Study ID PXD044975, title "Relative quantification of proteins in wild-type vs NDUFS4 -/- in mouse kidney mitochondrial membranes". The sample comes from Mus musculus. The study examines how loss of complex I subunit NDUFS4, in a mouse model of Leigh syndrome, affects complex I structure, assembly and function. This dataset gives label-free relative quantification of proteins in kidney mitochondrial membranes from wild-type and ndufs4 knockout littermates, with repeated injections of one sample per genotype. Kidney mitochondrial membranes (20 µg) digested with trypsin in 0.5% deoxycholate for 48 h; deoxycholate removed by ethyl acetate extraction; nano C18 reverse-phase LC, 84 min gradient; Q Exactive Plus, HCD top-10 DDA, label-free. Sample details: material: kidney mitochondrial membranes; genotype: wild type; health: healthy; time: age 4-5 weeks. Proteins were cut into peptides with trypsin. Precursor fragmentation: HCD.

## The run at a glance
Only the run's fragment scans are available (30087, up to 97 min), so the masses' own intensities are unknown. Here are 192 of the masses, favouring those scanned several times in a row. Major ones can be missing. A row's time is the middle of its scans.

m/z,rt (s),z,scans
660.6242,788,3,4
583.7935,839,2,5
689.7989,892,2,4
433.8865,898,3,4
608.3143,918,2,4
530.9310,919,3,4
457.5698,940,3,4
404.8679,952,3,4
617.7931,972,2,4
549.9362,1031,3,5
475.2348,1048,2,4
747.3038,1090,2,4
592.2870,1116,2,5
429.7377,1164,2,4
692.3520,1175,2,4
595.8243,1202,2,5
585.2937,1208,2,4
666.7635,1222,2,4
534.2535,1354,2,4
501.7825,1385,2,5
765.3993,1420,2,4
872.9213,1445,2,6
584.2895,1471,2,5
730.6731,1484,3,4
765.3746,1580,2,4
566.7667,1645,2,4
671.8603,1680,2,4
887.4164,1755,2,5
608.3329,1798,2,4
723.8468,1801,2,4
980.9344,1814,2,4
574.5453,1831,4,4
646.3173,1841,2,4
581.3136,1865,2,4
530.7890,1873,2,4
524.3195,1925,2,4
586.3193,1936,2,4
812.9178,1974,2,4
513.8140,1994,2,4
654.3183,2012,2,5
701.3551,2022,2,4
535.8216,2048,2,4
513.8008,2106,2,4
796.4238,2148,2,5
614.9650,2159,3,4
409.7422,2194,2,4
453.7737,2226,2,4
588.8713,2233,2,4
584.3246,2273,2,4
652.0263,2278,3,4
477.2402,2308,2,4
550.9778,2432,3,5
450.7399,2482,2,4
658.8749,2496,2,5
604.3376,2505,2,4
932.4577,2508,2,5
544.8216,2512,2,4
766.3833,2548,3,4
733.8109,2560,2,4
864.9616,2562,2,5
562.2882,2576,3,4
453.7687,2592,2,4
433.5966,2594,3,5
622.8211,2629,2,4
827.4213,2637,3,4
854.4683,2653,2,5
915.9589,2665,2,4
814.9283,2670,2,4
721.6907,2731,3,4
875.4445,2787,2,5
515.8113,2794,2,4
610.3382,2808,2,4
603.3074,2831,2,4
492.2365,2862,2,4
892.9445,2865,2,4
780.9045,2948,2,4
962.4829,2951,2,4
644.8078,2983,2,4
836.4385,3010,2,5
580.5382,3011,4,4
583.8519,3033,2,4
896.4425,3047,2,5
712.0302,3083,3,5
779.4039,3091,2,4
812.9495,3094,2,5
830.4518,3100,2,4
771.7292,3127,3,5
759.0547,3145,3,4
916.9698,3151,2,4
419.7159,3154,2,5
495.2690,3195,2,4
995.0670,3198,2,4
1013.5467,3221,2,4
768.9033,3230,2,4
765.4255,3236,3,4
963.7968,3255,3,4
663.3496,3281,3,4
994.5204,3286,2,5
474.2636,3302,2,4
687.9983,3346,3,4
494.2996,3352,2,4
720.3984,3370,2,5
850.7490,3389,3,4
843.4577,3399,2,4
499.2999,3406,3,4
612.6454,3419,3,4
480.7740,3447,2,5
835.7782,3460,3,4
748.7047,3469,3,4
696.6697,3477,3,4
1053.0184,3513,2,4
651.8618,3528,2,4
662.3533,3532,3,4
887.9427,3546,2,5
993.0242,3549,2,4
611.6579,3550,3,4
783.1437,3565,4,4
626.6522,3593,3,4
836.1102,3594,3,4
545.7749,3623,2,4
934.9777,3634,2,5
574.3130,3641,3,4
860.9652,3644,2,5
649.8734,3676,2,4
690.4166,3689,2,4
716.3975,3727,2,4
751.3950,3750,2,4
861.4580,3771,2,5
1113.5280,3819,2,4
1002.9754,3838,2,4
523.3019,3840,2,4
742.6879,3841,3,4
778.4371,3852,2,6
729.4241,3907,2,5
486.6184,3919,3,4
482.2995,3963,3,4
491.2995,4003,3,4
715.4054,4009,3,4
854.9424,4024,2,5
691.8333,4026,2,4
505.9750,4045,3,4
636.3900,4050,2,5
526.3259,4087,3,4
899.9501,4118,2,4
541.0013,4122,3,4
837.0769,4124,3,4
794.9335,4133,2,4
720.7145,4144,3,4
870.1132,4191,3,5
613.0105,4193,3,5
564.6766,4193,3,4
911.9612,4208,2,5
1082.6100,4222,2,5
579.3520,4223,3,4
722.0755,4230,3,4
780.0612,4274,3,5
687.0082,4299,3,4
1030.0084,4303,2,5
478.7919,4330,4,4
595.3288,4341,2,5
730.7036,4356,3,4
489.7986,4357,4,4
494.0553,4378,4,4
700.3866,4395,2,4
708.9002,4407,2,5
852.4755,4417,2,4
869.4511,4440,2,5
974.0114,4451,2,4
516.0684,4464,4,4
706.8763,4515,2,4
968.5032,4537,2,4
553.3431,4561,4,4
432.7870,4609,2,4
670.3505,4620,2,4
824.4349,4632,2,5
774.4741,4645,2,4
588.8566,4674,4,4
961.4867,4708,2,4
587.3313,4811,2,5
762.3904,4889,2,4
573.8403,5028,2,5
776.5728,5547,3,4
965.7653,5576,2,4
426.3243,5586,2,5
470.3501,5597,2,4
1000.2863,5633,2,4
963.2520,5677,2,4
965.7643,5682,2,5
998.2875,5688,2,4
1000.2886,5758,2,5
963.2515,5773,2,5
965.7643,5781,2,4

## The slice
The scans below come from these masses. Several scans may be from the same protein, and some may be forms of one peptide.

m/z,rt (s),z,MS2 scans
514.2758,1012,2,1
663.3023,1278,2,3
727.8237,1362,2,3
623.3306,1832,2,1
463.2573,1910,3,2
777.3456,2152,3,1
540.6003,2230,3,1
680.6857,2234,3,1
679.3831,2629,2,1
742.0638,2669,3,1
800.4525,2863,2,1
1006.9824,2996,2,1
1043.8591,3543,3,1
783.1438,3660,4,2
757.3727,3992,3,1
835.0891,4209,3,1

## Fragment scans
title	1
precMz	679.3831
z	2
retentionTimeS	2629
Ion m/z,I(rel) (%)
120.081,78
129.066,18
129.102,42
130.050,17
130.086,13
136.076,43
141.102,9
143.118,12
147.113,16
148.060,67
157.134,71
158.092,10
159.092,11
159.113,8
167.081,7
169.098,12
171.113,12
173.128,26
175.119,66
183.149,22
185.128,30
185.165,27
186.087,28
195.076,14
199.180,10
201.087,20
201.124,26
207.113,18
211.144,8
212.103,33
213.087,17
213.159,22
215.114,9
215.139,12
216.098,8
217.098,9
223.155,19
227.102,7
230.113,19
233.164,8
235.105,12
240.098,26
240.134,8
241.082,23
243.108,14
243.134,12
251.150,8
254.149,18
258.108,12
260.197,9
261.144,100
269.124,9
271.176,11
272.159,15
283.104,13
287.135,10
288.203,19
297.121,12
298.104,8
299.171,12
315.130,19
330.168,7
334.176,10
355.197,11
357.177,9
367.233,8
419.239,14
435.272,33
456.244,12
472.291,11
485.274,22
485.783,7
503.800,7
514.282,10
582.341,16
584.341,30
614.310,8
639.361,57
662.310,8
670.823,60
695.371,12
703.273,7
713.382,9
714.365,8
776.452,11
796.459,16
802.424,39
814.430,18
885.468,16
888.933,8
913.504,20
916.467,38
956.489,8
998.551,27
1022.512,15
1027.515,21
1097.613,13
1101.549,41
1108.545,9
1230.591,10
Fragment matches:
y1: 148.060
y2: 261.144
b2: 185.128
b3: 272.159
b5: 514.282
b9: 885.468
b10: 998.551
b11: 1097.613
y1-H2O: 130.050
y2-H2O: 243.134
y9-NH3: 956.489
b3-H2O: 254.149
b4-H2O: 367.233
a2: 157.134
int SLE: 330.168
int GEGL: 357.177
Candidates, best first: {"AISLEKGEGLVLE": "99%"}
From: Amino acid transporter heavy chain SLC3A1 (Slc3a1, Q91WV7)

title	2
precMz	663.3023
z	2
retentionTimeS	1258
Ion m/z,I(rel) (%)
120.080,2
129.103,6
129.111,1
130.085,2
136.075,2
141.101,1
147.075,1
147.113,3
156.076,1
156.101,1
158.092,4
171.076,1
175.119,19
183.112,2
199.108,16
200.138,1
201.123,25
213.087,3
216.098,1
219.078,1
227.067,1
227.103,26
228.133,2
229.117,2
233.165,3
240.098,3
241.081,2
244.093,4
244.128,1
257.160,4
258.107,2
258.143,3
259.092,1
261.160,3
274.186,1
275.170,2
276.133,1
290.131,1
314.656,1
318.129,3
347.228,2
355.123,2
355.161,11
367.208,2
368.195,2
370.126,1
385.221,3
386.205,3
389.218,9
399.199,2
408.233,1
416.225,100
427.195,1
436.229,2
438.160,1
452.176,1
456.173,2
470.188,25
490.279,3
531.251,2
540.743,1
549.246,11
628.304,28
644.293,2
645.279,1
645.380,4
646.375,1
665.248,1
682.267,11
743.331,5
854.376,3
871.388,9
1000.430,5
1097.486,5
Fragment matches:
y1: 175.119
y4: 416.225
y5: 531.251
y6: 628.304
y6++: 314.656
y7: 743.331
y8: 871.388
y9: 1000.430
y10: 1097.486
y10++: 549.246
b2: 229.117
y1-NH3: 158.092
y4-NH3: 399.199
y8-H2O++: 427.195
a2: 201.123
int PE-CO: 199.108
int DP: 213.087
int QD-CO: 216.098
int PE: 227.103
int EQ-H2O: 240.098
int QD: 244.093
int EQ: 258.107
int PEQ: 355.161
int QDPD: 456.173
int PEQD: 470.188
int PEQDPD: 682.267
Candidates, best first: {"DIPEQDPDPGSR": "99%"}
From: Amino acid transporter heavy chain SLC3A1 (Slc3a1, Q91WV7)

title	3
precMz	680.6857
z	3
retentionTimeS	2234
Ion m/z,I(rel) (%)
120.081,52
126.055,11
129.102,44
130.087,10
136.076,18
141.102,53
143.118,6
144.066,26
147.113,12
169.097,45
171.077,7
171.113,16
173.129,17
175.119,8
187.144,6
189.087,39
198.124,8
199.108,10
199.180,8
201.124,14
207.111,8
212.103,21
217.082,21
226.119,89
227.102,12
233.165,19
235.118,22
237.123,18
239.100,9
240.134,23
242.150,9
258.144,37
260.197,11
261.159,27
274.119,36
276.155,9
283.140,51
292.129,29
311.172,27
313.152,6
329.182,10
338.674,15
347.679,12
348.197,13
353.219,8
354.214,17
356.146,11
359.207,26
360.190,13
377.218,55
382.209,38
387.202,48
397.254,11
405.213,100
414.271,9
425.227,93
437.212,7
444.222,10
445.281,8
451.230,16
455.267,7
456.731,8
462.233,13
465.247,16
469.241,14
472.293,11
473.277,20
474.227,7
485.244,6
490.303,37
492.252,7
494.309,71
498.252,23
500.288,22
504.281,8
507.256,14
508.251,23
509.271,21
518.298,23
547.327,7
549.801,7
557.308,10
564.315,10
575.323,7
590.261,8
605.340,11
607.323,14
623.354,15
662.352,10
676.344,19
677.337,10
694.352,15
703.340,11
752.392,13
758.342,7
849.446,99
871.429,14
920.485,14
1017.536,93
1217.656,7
Fragment matches:
y1: 147.113
y2: 260.197
y3: 397.254
y4: 494.309
y5: 623.354
y6: 752.392
y7: 849.446
y7++: 425.227
y8: 920.485
y9: 1017.536
y9++: 509.271
y11: 1217.656
b2: 217.082
y1-H2O: 129.102
y1-NH3: 130.087
y5-H2O: 605.340
a2: 189.087
int AVS-H2O: 240.134
int AVS: 258.144
int PNA: 283.140
int PEE: 356.146
int PNAV: 382.209
int PQPN: 437.212
int PNAVS: 469.241
int PQPNA: 508.251
int PQPNAV: 607.323
int PEEPHL: 703.340
Candidates, best first: {"DTPQPNAVSIPAPEEPHLK": "99%"}
From: Amino acid transporter heavy chain SLC3A1 (Slc3a1, Q91WV7)

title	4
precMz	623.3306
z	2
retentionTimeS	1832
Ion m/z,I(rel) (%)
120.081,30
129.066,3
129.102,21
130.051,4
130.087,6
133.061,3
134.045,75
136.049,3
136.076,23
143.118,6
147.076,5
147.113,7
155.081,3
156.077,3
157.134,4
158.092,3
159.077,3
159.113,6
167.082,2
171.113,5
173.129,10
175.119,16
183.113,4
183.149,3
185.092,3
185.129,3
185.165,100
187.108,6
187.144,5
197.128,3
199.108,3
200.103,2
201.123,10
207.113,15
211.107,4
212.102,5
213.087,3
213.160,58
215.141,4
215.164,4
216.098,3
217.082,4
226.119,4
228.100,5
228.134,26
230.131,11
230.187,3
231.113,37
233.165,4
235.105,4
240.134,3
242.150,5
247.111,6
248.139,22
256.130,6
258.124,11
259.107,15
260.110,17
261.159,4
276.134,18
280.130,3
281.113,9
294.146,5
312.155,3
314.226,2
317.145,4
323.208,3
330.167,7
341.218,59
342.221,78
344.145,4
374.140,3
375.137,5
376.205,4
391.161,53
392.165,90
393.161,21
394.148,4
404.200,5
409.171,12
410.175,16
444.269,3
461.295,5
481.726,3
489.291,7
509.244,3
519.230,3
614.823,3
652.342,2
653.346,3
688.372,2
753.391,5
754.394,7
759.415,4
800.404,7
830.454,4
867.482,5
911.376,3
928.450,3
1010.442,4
Fragment matches:
y1: 175.119
y6: 688.372
y7: 759.415
y8: 830.454
b2: 187.108
y1-NH3: 158.092
b3-H2O: 240.134
a2: 159.113
precursor-NH3++: 614.823
Candidates, best first: {"SVASAAAALSQNR": "25%"}
From: Dolichyl-diphosphooligosaccharide--protein glycosyltransferase subunit 2 (Rpn2, Q9DBG6), if the peptide is right

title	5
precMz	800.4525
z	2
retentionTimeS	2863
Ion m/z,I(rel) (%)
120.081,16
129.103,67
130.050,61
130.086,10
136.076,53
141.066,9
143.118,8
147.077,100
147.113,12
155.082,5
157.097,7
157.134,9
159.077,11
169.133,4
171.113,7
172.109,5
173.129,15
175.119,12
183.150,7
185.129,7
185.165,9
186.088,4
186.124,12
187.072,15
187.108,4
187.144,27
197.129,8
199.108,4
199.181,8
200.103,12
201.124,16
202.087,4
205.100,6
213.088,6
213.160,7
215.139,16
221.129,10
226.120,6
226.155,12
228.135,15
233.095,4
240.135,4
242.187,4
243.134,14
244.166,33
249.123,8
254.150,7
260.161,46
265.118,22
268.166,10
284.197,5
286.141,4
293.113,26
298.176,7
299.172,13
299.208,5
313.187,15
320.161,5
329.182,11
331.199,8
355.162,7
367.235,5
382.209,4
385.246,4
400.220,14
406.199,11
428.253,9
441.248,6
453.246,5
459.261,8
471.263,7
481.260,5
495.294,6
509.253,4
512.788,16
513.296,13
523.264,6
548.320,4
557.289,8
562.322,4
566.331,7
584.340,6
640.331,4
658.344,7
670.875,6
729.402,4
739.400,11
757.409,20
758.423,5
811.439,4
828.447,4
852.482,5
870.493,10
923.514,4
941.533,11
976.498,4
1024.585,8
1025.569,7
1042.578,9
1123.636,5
Fragment matches:
y1: 147.077
y2: 260.161
y3: 331.199
y4: 459.261
b2: 171.113
b3: 299.208
b4: 428.253
b5: 557.289
b6: 658.344
b7: 757.409
b8: 870.493
b9: 941.533
b9++: 471.263
b10: 1042.578
b13++: 670.875
y1-NH3: 130.050
y2-NH3: 243.134
y3-H2O: 313.187
y4-H2O: 441.248
b6-H2O: 640.331
b7-H2O: 739.400
b8-H2O: 852.482
b9-H2O: 923.514
b10-H2O++: 512.788
b11-H2O: 1123.636
b11-H2O++: 562.322
a2: 143.118
int VLA: 284.197
int VQA: 299.172
int TVQ: 329.182
int TVLA: 385.246
int ATVQ: 400.220
Candidates, best first: {"LGKEETVLATVQALQ": "99%"}
From: Dolichyl-diphosphooligosaccharide--protein glycosyltransferase subunit 2 (Rpn2, Q9DBG6)

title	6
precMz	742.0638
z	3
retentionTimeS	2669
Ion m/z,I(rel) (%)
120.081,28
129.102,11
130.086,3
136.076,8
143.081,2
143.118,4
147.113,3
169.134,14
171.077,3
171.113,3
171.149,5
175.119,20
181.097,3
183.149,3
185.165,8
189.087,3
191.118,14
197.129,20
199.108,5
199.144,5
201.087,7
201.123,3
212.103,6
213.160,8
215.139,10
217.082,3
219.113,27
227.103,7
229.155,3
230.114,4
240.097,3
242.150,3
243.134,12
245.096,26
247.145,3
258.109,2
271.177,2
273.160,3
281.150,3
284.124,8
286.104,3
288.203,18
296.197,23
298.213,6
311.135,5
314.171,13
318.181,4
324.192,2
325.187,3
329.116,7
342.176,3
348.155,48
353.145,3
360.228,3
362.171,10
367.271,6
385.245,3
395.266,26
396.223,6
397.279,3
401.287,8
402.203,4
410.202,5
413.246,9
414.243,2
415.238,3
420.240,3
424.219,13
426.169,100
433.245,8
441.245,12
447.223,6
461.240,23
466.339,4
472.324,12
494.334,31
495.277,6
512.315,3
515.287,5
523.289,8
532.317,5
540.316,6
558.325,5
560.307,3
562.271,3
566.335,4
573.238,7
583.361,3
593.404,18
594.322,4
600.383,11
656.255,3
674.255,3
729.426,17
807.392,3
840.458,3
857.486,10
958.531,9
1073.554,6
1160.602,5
Fragment matches:
y1: 175.119
y2: 288.203
y3: 401.287
y4: 472.324
y5: 600.383
y6: 729.426
y7: 857.486
y8: 958.531
y9: 1073.554
b2: 197.129
b3: 296.197
b4: 395.266
b5: 494.334
b6: 593.404
y2-NH3: 271.177
y5-NH3: 583.361
y7-NH3: 840.458
y7-H2O++: 420.240
y15-H2O++: 807.392
a2: 169.134
a4: 367.271
a5: 466.339
int PEG: 284.124
int VVV: 298.213
int VVVV: 397.279
Candidates, best first: {"VPVVVVPEGSTSDTQEQAILR": "99%"}
From: Dolichyl-diphosphooligosaccharide--protein glycosyltransferase subunit 2 (Rpn2, Q9DBG6)

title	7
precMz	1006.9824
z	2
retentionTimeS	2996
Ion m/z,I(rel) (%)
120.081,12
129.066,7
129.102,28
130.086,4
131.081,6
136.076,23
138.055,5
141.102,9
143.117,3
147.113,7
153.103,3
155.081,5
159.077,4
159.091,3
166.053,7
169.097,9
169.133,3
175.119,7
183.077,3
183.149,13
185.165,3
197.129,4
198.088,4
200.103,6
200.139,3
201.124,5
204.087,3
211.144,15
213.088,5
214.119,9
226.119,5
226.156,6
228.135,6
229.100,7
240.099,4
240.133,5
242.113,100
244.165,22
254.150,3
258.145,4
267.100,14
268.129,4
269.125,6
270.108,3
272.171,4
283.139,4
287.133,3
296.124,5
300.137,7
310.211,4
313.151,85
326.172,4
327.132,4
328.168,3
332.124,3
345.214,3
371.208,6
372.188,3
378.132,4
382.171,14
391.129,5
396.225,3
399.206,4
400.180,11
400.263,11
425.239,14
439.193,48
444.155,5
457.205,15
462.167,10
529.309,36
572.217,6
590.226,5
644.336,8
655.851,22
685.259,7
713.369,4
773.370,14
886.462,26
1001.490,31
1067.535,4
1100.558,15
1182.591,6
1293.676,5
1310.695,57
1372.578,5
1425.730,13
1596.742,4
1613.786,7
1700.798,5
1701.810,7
Fragment matches:
y1: 147.113
y2: 244.165
y3: 400.263
y4: 529.309
y5: 644.336
y7: 886.462
y8: 1001.490
y9: 1100.558
y11: 1310.695
y11++: 655.851
y12: 1425.730
y12++: 713.369
y14: 1613.786
b2: 242.113
b3: 313.151
b4: 400.180
b5: 457.205
y1-H2O: 129.102
y1-NH3: 130.086
y2-H2O: 226.156
y11-NH3: 1293.676
b3-NH3: 296.124
b4-H2O: 382.171
b5-H2O: 439.193
b7-H2O: 685.259
a2: 214.119
a4: 372.188
int AS-CO: 131.081
int AS: 159.077
int PL-CO: 183.149
int QA: 200.103
int PL: 211.144
int DP: 213.088
int QAS-H2O: 269.125
int QAS: 287.133
int PLV: 310.211
int DPL: 326.172
int SGMD: 391.129
int DPLV: 425.239
Candidates, best first: {"(+42.01)-AQASGMDPLVDIEDERPK": "99%"}
From: Sodium-dependent neutral amino acid transporter B(0)AT3 (Slc6a18, O88576)

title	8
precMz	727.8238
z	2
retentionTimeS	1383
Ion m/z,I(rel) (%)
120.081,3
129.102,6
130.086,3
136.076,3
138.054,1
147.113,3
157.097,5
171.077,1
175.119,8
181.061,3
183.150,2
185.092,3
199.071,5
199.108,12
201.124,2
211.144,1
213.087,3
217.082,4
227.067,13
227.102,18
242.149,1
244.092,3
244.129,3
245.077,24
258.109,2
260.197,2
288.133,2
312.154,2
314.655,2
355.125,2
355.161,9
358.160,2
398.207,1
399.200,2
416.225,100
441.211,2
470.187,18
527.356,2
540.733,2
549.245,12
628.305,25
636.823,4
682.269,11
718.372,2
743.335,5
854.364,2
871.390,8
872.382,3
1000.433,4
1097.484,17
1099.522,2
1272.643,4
Against scan 2, the neutral mass is about 129.04 Da heavier. The peaks in common include scan 2's y4, y6, y6++, y7, y8, y9, y10 and y10++. Moved by the same mass: that scan's b2 to 358.160 (b3 here).
Fragment matches:
y1: 175.119
y4: 416.225
y6: 628.305
y6++: 314.655
y7: 743.335
y8: 871.390
y9: 1000.433
y10: 1097.484
y10++: 549.245
b2: 245.077
b3: 358.160
y4-NH3: 399.200
y8-NH3: 854.364
y10-NH3++: 540.733
b2-H2O: 227.067
a2: 217.082
int IP-CO: 183.150
int DP-CO: 185.092
int PE-CO: 199.108
int IP: 211.144
int DP: 213.087
int PE: 227.102
int QD: 244.092
int EQ: 258.109
int PEQ: 355.161
int PEQD: 470.187
int PEQDPD: 682.269
Candidates, best first: {"EDIPEQDPDPGSR": "99%"}
From: Amino acid transporter heavy chain SLC3A1 (Slc3a1, Q91WV7)

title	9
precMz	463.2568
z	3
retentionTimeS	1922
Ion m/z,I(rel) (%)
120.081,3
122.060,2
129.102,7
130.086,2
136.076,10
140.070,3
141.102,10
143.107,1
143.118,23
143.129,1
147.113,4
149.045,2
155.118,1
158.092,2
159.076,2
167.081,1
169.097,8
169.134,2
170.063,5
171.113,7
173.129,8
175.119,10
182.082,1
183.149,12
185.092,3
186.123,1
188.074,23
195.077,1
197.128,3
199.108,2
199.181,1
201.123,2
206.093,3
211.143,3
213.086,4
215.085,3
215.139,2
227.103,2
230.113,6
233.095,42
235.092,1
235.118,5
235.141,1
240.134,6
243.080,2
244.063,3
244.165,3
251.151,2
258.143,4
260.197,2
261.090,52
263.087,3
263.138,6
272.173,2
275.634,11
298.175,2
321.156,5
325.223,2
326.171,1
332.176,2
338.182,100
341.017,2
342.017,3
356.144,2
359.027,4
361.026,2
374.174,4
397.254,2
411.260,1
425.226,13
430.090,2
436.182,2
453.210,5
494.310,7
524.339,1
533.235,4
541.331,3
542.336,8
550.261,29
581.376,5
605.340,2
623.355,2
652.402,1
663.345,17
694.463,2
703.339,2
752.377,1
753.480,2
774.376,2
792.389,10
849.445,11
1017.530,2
Against scan 3, this peptide measures about 652.29 Da lighter. Recurring here: scan 3's y1, y2, y3, y4, y5, y7, y7++ and y9.
Fragment matches:
y1: 147.113
y2: 260.197
y3: 397.254
y4: 494.310
y5: 623.355
y7: 849.445
y7++: 425.226
y9: 1017.530
b2: 171.113
b3: 258.143
y1-H2O: 129.102
y1-NH3: 130.086
y5-H2O: 605.340
b3-H2O: 240.134
a2: 143.118
Candidates, best first: {"AVSIPAPEEPHLK": "90%"}
From: Amino acid transporter heavy chain SLC3A1 (Slc3a1, Q91WV7)

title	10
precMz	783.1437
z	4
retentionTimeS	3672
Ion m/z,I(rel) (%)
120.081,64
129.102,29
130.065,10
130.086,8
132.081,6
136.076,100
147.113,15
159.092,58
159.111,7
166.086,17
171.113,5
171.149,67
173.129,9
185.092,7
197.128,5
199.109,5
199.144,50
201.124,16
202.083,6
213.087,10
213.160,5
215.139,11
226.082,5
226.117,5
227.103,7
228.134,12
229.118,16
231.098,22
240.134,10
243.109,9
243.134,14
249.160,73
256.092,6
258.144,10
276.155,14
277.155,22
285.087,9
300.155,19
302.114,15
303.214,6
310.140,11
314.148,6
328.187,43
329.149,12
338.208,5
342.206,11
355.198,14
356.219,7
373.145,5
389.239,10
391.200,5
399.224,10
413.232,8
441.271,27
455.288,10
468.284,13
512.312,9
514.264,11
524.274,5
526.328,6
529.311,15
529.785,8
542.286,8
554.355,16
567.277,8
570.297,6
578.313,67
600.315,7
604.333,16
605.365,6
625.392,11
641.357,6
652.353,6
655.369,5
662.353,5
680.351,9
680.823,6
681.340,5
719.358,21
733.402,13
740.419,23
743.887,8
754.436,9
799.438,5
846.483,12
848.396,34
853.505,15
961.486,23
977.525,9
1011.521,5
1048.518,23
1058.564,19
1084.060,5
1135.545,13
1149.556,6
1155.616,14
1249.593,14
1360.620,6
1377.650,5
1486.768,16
Fragment matches:
y1: 147.113
y2: 303.214
y4: 529.311
y6: 733.402
y7: 846.483
y9: 1058.564
y9++: 529.785
y10: 1155.616
y10++: 578.313
y13: 1486.768
y13++: 743.887
y17++: 977.525
b2: 277.155
y1-H2O: 129.102
y1-NH3: 130.086
a2: 249.160
int ASV-H2O: 240.134
int ASV: 258.144
int PDP: 310.140
int PEK: 355.198
int PEKI: 468.284
int PDPEK: 567.277
Imm-F: 120.081
Imm-Y: 136.076
Imm-W: 159.092
Candidates, best first: {"YLWDASVEPDPEKIPSFPPDLGFPERK": "90%"}
From: NADH dehydrogenase [ubiquinone] 1 beta subcomplex subunit 7 (Ndufb7, Q9CR61)

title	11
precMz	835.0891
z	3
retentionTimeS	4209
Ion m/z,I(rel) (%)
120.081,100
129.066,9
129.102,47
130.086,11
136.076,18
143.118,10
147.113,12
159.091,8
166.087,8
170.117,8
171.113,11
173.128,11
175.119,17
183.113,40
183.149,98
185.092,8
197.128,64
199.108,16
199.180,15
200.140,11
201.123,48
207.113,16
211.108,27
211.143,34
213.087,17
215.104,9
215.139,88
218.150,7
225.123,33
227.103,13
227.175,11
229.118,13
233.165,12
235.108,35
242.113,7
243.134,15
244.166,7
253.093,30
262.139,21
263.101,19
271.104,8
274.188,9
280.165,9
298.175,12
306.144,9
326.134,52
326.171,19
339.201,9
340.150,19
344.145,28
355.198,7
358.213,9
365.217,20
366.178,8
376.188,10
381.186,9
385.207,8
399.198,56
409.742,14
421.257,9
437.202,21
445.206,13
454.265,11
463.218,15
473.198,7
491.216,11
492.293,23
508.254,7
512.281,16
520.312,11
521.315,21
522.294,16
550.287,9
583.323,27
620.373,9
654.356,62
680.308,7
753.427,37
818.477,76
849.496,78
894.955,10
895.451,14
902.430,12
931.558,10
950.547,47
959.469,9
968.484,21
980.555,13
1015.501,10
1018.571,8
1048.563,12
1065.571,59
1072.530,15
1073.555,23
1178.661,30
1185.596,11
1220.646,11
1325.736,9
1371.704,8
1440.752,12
Fragment matches:
y1: 147.113
y2: 262.139
y3: 399.198
y4: 512.281
y5: 583.323
y6: 654.356
y7: 753.427
y9: 980.555
y12: 1371.704
y16++: 894.955
y17++: 968.484
y19++: 1073.555
b2: 243.134
y1-H2O: 129.102
y1-NH3: 130.086
y3-H2O: 381.186
y17-H2O++: 959.469
b2-H2O: 225.123
b3-H2O: 340.150
b4-H2O: 437.202
b5-H2O: 550.287
a2: 215.139
int FGT: 306.144
int IDP: 326.171
int PIF: 358.213
int IHD: 366.178
Imm-F: 120.081
y16++ isotope: 895.451
Candidates, best first: {"EIDPIFGTMKDFENLVAAIHDK": "99%"}
From: Amino acid transporter heavy chain SLC3A1 (Slc3a1, Q91WV7)

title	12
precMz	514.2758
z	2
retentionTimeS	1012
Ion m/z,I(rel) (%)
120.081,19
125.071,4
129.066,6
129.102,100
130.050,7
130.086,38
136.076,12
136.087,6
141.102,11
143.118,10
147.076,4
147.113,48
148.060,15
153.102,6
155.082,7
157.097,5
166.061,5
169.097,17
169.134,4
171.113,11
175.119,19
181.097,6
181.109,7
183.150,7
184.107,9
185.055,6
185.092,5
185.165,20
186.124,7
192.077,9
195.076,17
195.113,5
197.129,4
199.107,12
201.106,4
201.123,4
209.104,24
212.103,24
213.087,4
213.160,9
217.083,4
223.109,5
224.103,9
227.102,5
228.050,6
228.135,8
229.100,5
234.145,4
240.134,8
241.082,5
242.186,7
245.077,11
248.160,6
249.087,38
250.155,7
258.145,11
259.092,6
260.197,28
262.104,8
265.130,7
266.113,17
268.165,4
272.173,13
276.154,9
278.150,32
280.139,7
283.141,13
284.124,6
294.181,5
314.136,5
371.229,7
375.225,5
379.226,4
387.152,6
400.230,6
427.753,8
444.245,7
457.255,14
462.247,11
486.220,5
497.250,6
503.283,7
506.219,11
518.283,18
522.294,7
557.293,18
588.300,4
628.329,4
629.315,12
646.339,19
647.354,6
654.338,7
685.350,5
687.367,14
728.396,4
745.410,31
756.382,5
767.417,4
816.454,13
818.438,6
Fragment matches:
y1: 147.113
y2: 260.197
y4: 518.283
y5: 646.339
y6: 745.410
y7: 816.454
y8++: 457.255
b2: 212.103
b3: 283.141
y1-H2O: 129.102
y1-NH3: 130.086
y2-H2O: 242.186
y3-H2O: 371.229
y5-H2O: 628.329
y5-NH3: 629.315
b2-NH3: 195.076
b3-H2O: 265.130
b3-NH3: 266.113
a2: 184.107
int PAV: 268.165
int QEE: 387.152
int VQEE: 486.220
Candidates, best first: {"NPAVQEEIK": "99%"}
From: Amino acid transporter heavy chain SLC3A1 (Slc3a1, Q91WV7)

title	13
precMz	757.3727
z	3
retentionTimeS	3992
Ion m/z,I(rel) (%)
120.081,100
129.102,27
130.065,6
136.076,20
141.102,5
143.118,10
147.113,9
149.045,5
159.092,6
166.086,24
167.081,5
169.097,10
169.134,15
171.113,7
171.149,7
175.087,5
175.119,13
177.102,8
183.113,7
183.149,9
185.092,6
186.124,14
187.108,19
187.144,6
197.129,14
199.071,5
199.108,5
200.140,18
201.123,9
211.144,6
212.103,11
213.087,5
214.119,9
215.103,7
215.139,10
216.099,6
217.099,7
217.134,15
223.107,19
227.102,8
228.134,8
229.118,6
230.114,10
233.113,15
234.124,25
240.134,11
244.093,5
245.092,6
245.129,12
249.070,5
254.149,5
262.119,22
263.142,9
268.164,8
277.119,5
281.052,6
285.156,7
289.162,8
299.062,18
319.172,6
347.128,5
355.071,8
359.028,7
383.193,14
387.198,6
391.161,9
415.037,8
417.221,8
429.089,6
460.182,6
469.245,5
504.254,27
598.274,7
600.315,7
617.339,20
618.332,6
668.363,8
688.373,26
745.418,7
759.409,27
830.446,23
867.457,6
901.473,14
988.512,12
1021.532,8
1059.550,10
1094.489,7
Fragment matches:
y1: 175.119
y2: 289.162
y3: 417.221
y4: 504.254
y5: 617.339
y6: 688.373
y7: 759.409
y8: 830.446
y10: 988.512
y11: 1059.550
b2: 262.119
b3: 391.161
y5-NH3: 600.315
b2-NH3: 245.092
b4-H2O: 460.182
b10-H2O: 1094.489
a2: 234.124
int ASA-H2O: 212.103
int AAA: 214.119
int ASA: 230.114
int AAAA: 285.156
Imm-F: 120.081
Candidates, best first: {"NFESLSEAFSVASAAAALSQNR": "99%"}
From: Dolichyl-diphosphooligosaccharide--protein glycosyltransferase subunit 2 (Rpn2, Q9DBG6)

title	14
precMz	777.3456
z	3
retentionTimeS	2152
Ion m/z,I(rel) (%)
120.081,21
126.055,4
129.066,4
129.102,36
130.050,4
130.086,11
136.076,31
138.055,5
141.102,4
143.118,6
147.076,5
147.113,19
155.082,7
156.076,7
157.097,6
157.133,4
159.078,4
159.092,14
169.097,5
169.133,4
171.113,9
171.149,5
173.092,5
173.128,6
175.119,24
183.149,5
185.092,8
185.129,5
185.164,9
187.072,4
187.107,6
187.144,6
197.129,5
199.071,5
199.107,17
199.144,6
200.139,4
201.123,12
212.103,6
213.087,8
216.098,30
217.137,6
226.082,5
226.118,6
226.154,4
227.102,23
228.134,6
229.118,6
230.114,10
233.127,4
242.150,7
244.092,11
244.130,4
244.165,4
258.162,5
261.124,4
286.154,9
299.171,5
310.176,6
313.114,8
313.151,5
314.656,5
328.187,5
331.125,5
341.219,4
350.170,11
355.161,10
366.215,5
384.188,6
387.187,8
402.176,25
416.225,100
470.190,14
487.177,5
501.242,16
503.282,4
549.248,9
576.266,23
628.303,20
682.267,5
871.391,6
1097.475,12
Against scan 8, the neutral mass is about 875.38 Da heavier. Recurring here: that scan's y1, y4, y6, y6++, y8, y10 and y10++.
Fragment matches:
y1: 175.119
y4: 416.225
y6: 628.303
y6++: 314.656
y8: 871.391
y10: 1097.475
y10++: 549.248
b2: 216.098
b3: 331.125
b2-NH3: 199.071
b3-H2O: 313.114
int PEQ: 355.161
int PEQD: 470.190
int QNED: 487.177
int PEQDPD: 682.267
Imm-F: 120.081
Candidates, best first: {"TNN(+0.98)GFVQNEDIPEQDPDPGSR": "60%"}
From: Amino acid transporter heavy chain SLC3A1 (Slc3a1, Q91WV7), if the peptide is right

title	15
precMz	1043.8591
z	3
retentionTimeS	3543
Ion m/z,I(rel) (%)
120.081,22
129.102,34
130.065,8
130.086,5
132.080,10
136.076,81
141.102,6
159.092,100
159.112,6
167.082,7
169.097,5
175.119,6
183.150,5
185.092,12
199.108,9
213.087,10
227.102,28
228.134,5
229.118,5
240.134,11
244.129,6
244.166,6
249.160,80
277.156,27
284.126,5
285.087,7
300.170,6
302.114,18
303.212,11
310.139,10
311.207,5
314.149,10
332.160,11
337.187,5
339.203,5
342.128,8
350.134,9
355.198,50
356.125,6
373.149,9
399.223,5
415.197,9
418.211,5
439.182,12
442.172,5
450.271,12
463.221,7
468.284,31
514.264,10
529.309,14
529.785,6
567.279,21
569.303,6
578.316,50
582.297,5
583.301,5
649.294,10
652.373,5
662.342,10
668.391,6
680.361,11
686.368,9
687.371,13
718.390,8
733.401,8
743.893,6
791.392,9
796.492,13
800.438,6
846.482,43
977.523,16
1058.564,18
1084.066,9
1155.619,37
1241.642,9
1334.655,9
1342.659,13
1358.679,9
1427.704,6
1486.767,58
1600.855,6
Same neutral mass as scan 10, in a different charge state, but 2 min earlier. The peaks in common include scan 10's y7, y9, y9++, y10, y10++, y13, y13++ and y17++.
Fragment matches:
y2: 303.212
y4: 529.309
y6: 733.401
y7: 846.482
y9: 1058.564
y9++: 529.785
y10: 1155.619
y10++: 578.316
y13: 1486.767
y13++: 743.893
y14++: 800.438
y17++: 977.523
b2: 277.156
b5: 649.294
y1-H2O: 129.102
y1-NH3: 130.086
y10-H2O++: 569.303
y12-H2O++: 686.368
a2: 249.160
int PS-H2O: 167.082
int PS: 185.092
int EP-CO: 199.108
int PD: 213.087
int EP: 227.102
int VE: 229.118
int LW: 300.170
int WD: 302.114
int PDP: 310.139
int PSF-H2O: 314.149
int PSF: 332.160
int PEK-H2O: 337.187
int EPD: 342.128
int PEK: 355.198
int WDA: 373.149
int LWD: 415.197
int EPDP: 439.182
int PEKI: 468.284
int PDPEK: 567.279
int PDPEKI: 680.361
Imm-F: 120.081
Imm-Y: 136.076
Imm-W: 159.092
Candidates, best first: {"YLWDASVEPDPEKIPSFPPDLGFPERK": "90%"}
From: NADH dehydrogenase [ubiquinone] 1 beta subcomplex subunit 7 (Ndufb7, Q9CR61)

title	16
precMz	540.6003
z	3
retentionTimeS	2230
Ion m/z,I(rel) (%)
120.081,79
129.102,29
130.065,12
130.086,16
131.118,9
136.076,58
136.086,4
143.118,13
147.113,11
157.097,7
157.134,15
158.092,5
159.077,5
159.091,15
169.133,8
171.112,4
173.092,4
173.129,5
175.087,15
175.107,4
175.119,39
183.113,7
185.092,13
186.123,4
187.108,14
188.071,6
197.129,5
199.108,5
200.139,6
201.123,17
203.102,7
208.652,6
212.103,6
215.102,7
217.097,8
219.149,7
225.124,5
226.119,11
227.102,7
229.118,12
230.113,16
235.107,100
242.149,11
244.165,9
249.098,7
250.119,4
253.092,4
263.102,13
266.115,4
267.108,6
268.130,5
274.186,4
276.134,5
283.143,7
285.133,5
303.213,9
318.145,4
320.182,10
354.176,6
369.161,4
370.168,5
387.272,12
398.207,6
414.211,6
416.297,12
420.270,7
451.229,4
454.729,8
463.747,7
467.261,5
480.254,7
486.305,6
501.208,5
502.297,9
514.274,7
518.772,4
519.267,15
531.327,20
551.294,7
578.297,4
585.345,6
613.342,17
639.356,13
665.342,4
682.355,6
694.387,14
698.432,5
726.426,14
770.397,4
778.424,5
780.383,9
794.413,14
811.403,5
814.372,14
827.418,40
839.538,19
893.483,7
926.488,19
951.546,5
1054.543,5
Fragment matches:
y1: 175.119
y2: 274.186
y3: 387.272
y4: 502.297
y5: 639.356
y5++: 320.182
y6: 770.397
y7: 827.418
y7++: 414.211
y8: 926.488
y8++: 463.747
y9: 1054.543
y10++: 578.297
b2: 263.102
y1-NH3: 158.092
y9-H2O++: 518.772
y9-NH3++: 519.267
a2: 235.107
Imm-F: 120.081
Candidates, best first: {"DFTTTQVGMHDIVR": "99%"}
From: Amino acid transporter heavy chain SLC3A1 (Slc3a1, Q91WV7)

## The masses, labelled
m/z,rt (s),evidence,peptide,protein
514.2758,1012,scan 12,NPAVQEEIK,Slc3a1
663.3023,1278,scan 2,DIPEQDPDPGSR,Slc3a1
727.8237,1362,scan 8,EDIPEQDPDPGSR,Slc3a1
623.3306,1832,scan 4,SVASAAAALSQNR (only a guess),"Rpn2, if the peptide is right"
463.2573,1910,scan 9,AVSIPAPEEPHLK,Slc3a1
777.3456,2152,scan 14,TNN(+0.98)GFVQNEDIPEQDPDPGSR (uncertain),"Slc3a1, if the peptide is right"
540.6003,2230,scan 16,DFTTTQVGMHDIVR,Slc3a1
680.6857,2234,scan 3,DTPQPNAVSIPAPEEPHLK,Slc3a1
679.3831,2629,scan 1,AISLEKGEGLVLE,Slc3a1
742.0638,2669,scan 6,VPVVVVPEGSTSDTQEQAILR,Rpn2
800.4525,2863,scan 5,LGKEETVLATVQALQ,Rpn2
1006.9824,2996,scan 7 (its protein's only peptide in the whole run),(+42.01)-AQASGMDPLVDIEDERPK,Slc6a18 (rests on one peptide)
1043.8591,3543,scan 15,YLWDASVEPDPEKIPSFPPDLGFPERK,Ndufb7
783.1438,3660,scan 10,YLWDASVEPDPEKIPSFPPDLGFPERK,Ndufb7
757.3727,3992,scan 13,NFESLSEAFSVASAAAALSQNR,Rpn2
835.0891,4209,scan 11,EIDPIFGTMKDFENLVAAIHDK,Slc3a1

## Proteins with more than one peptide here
- Scans 1, 2, 3, 8, 9, 11, 12 and 16: 8 peptides of Amino acid transporter heavy chain SLC3A1 (Slc3a1, Q91WV7). These scans cover residues 28-59, 181-202, 288-296, 348-361 and 637-649 of its 685 residues. Scan 14 may belong here too.
- Scans 5, 6 and 13: 3 peptides of Dolichyl-diphosphooligosaccharide--protein glycosyltransferase subunit 2 (Rpn2, Q9DBG6). These scans cover residues 152-166, 245-266 and 269-289 of its 631 residues. Scan 4 may belong here too.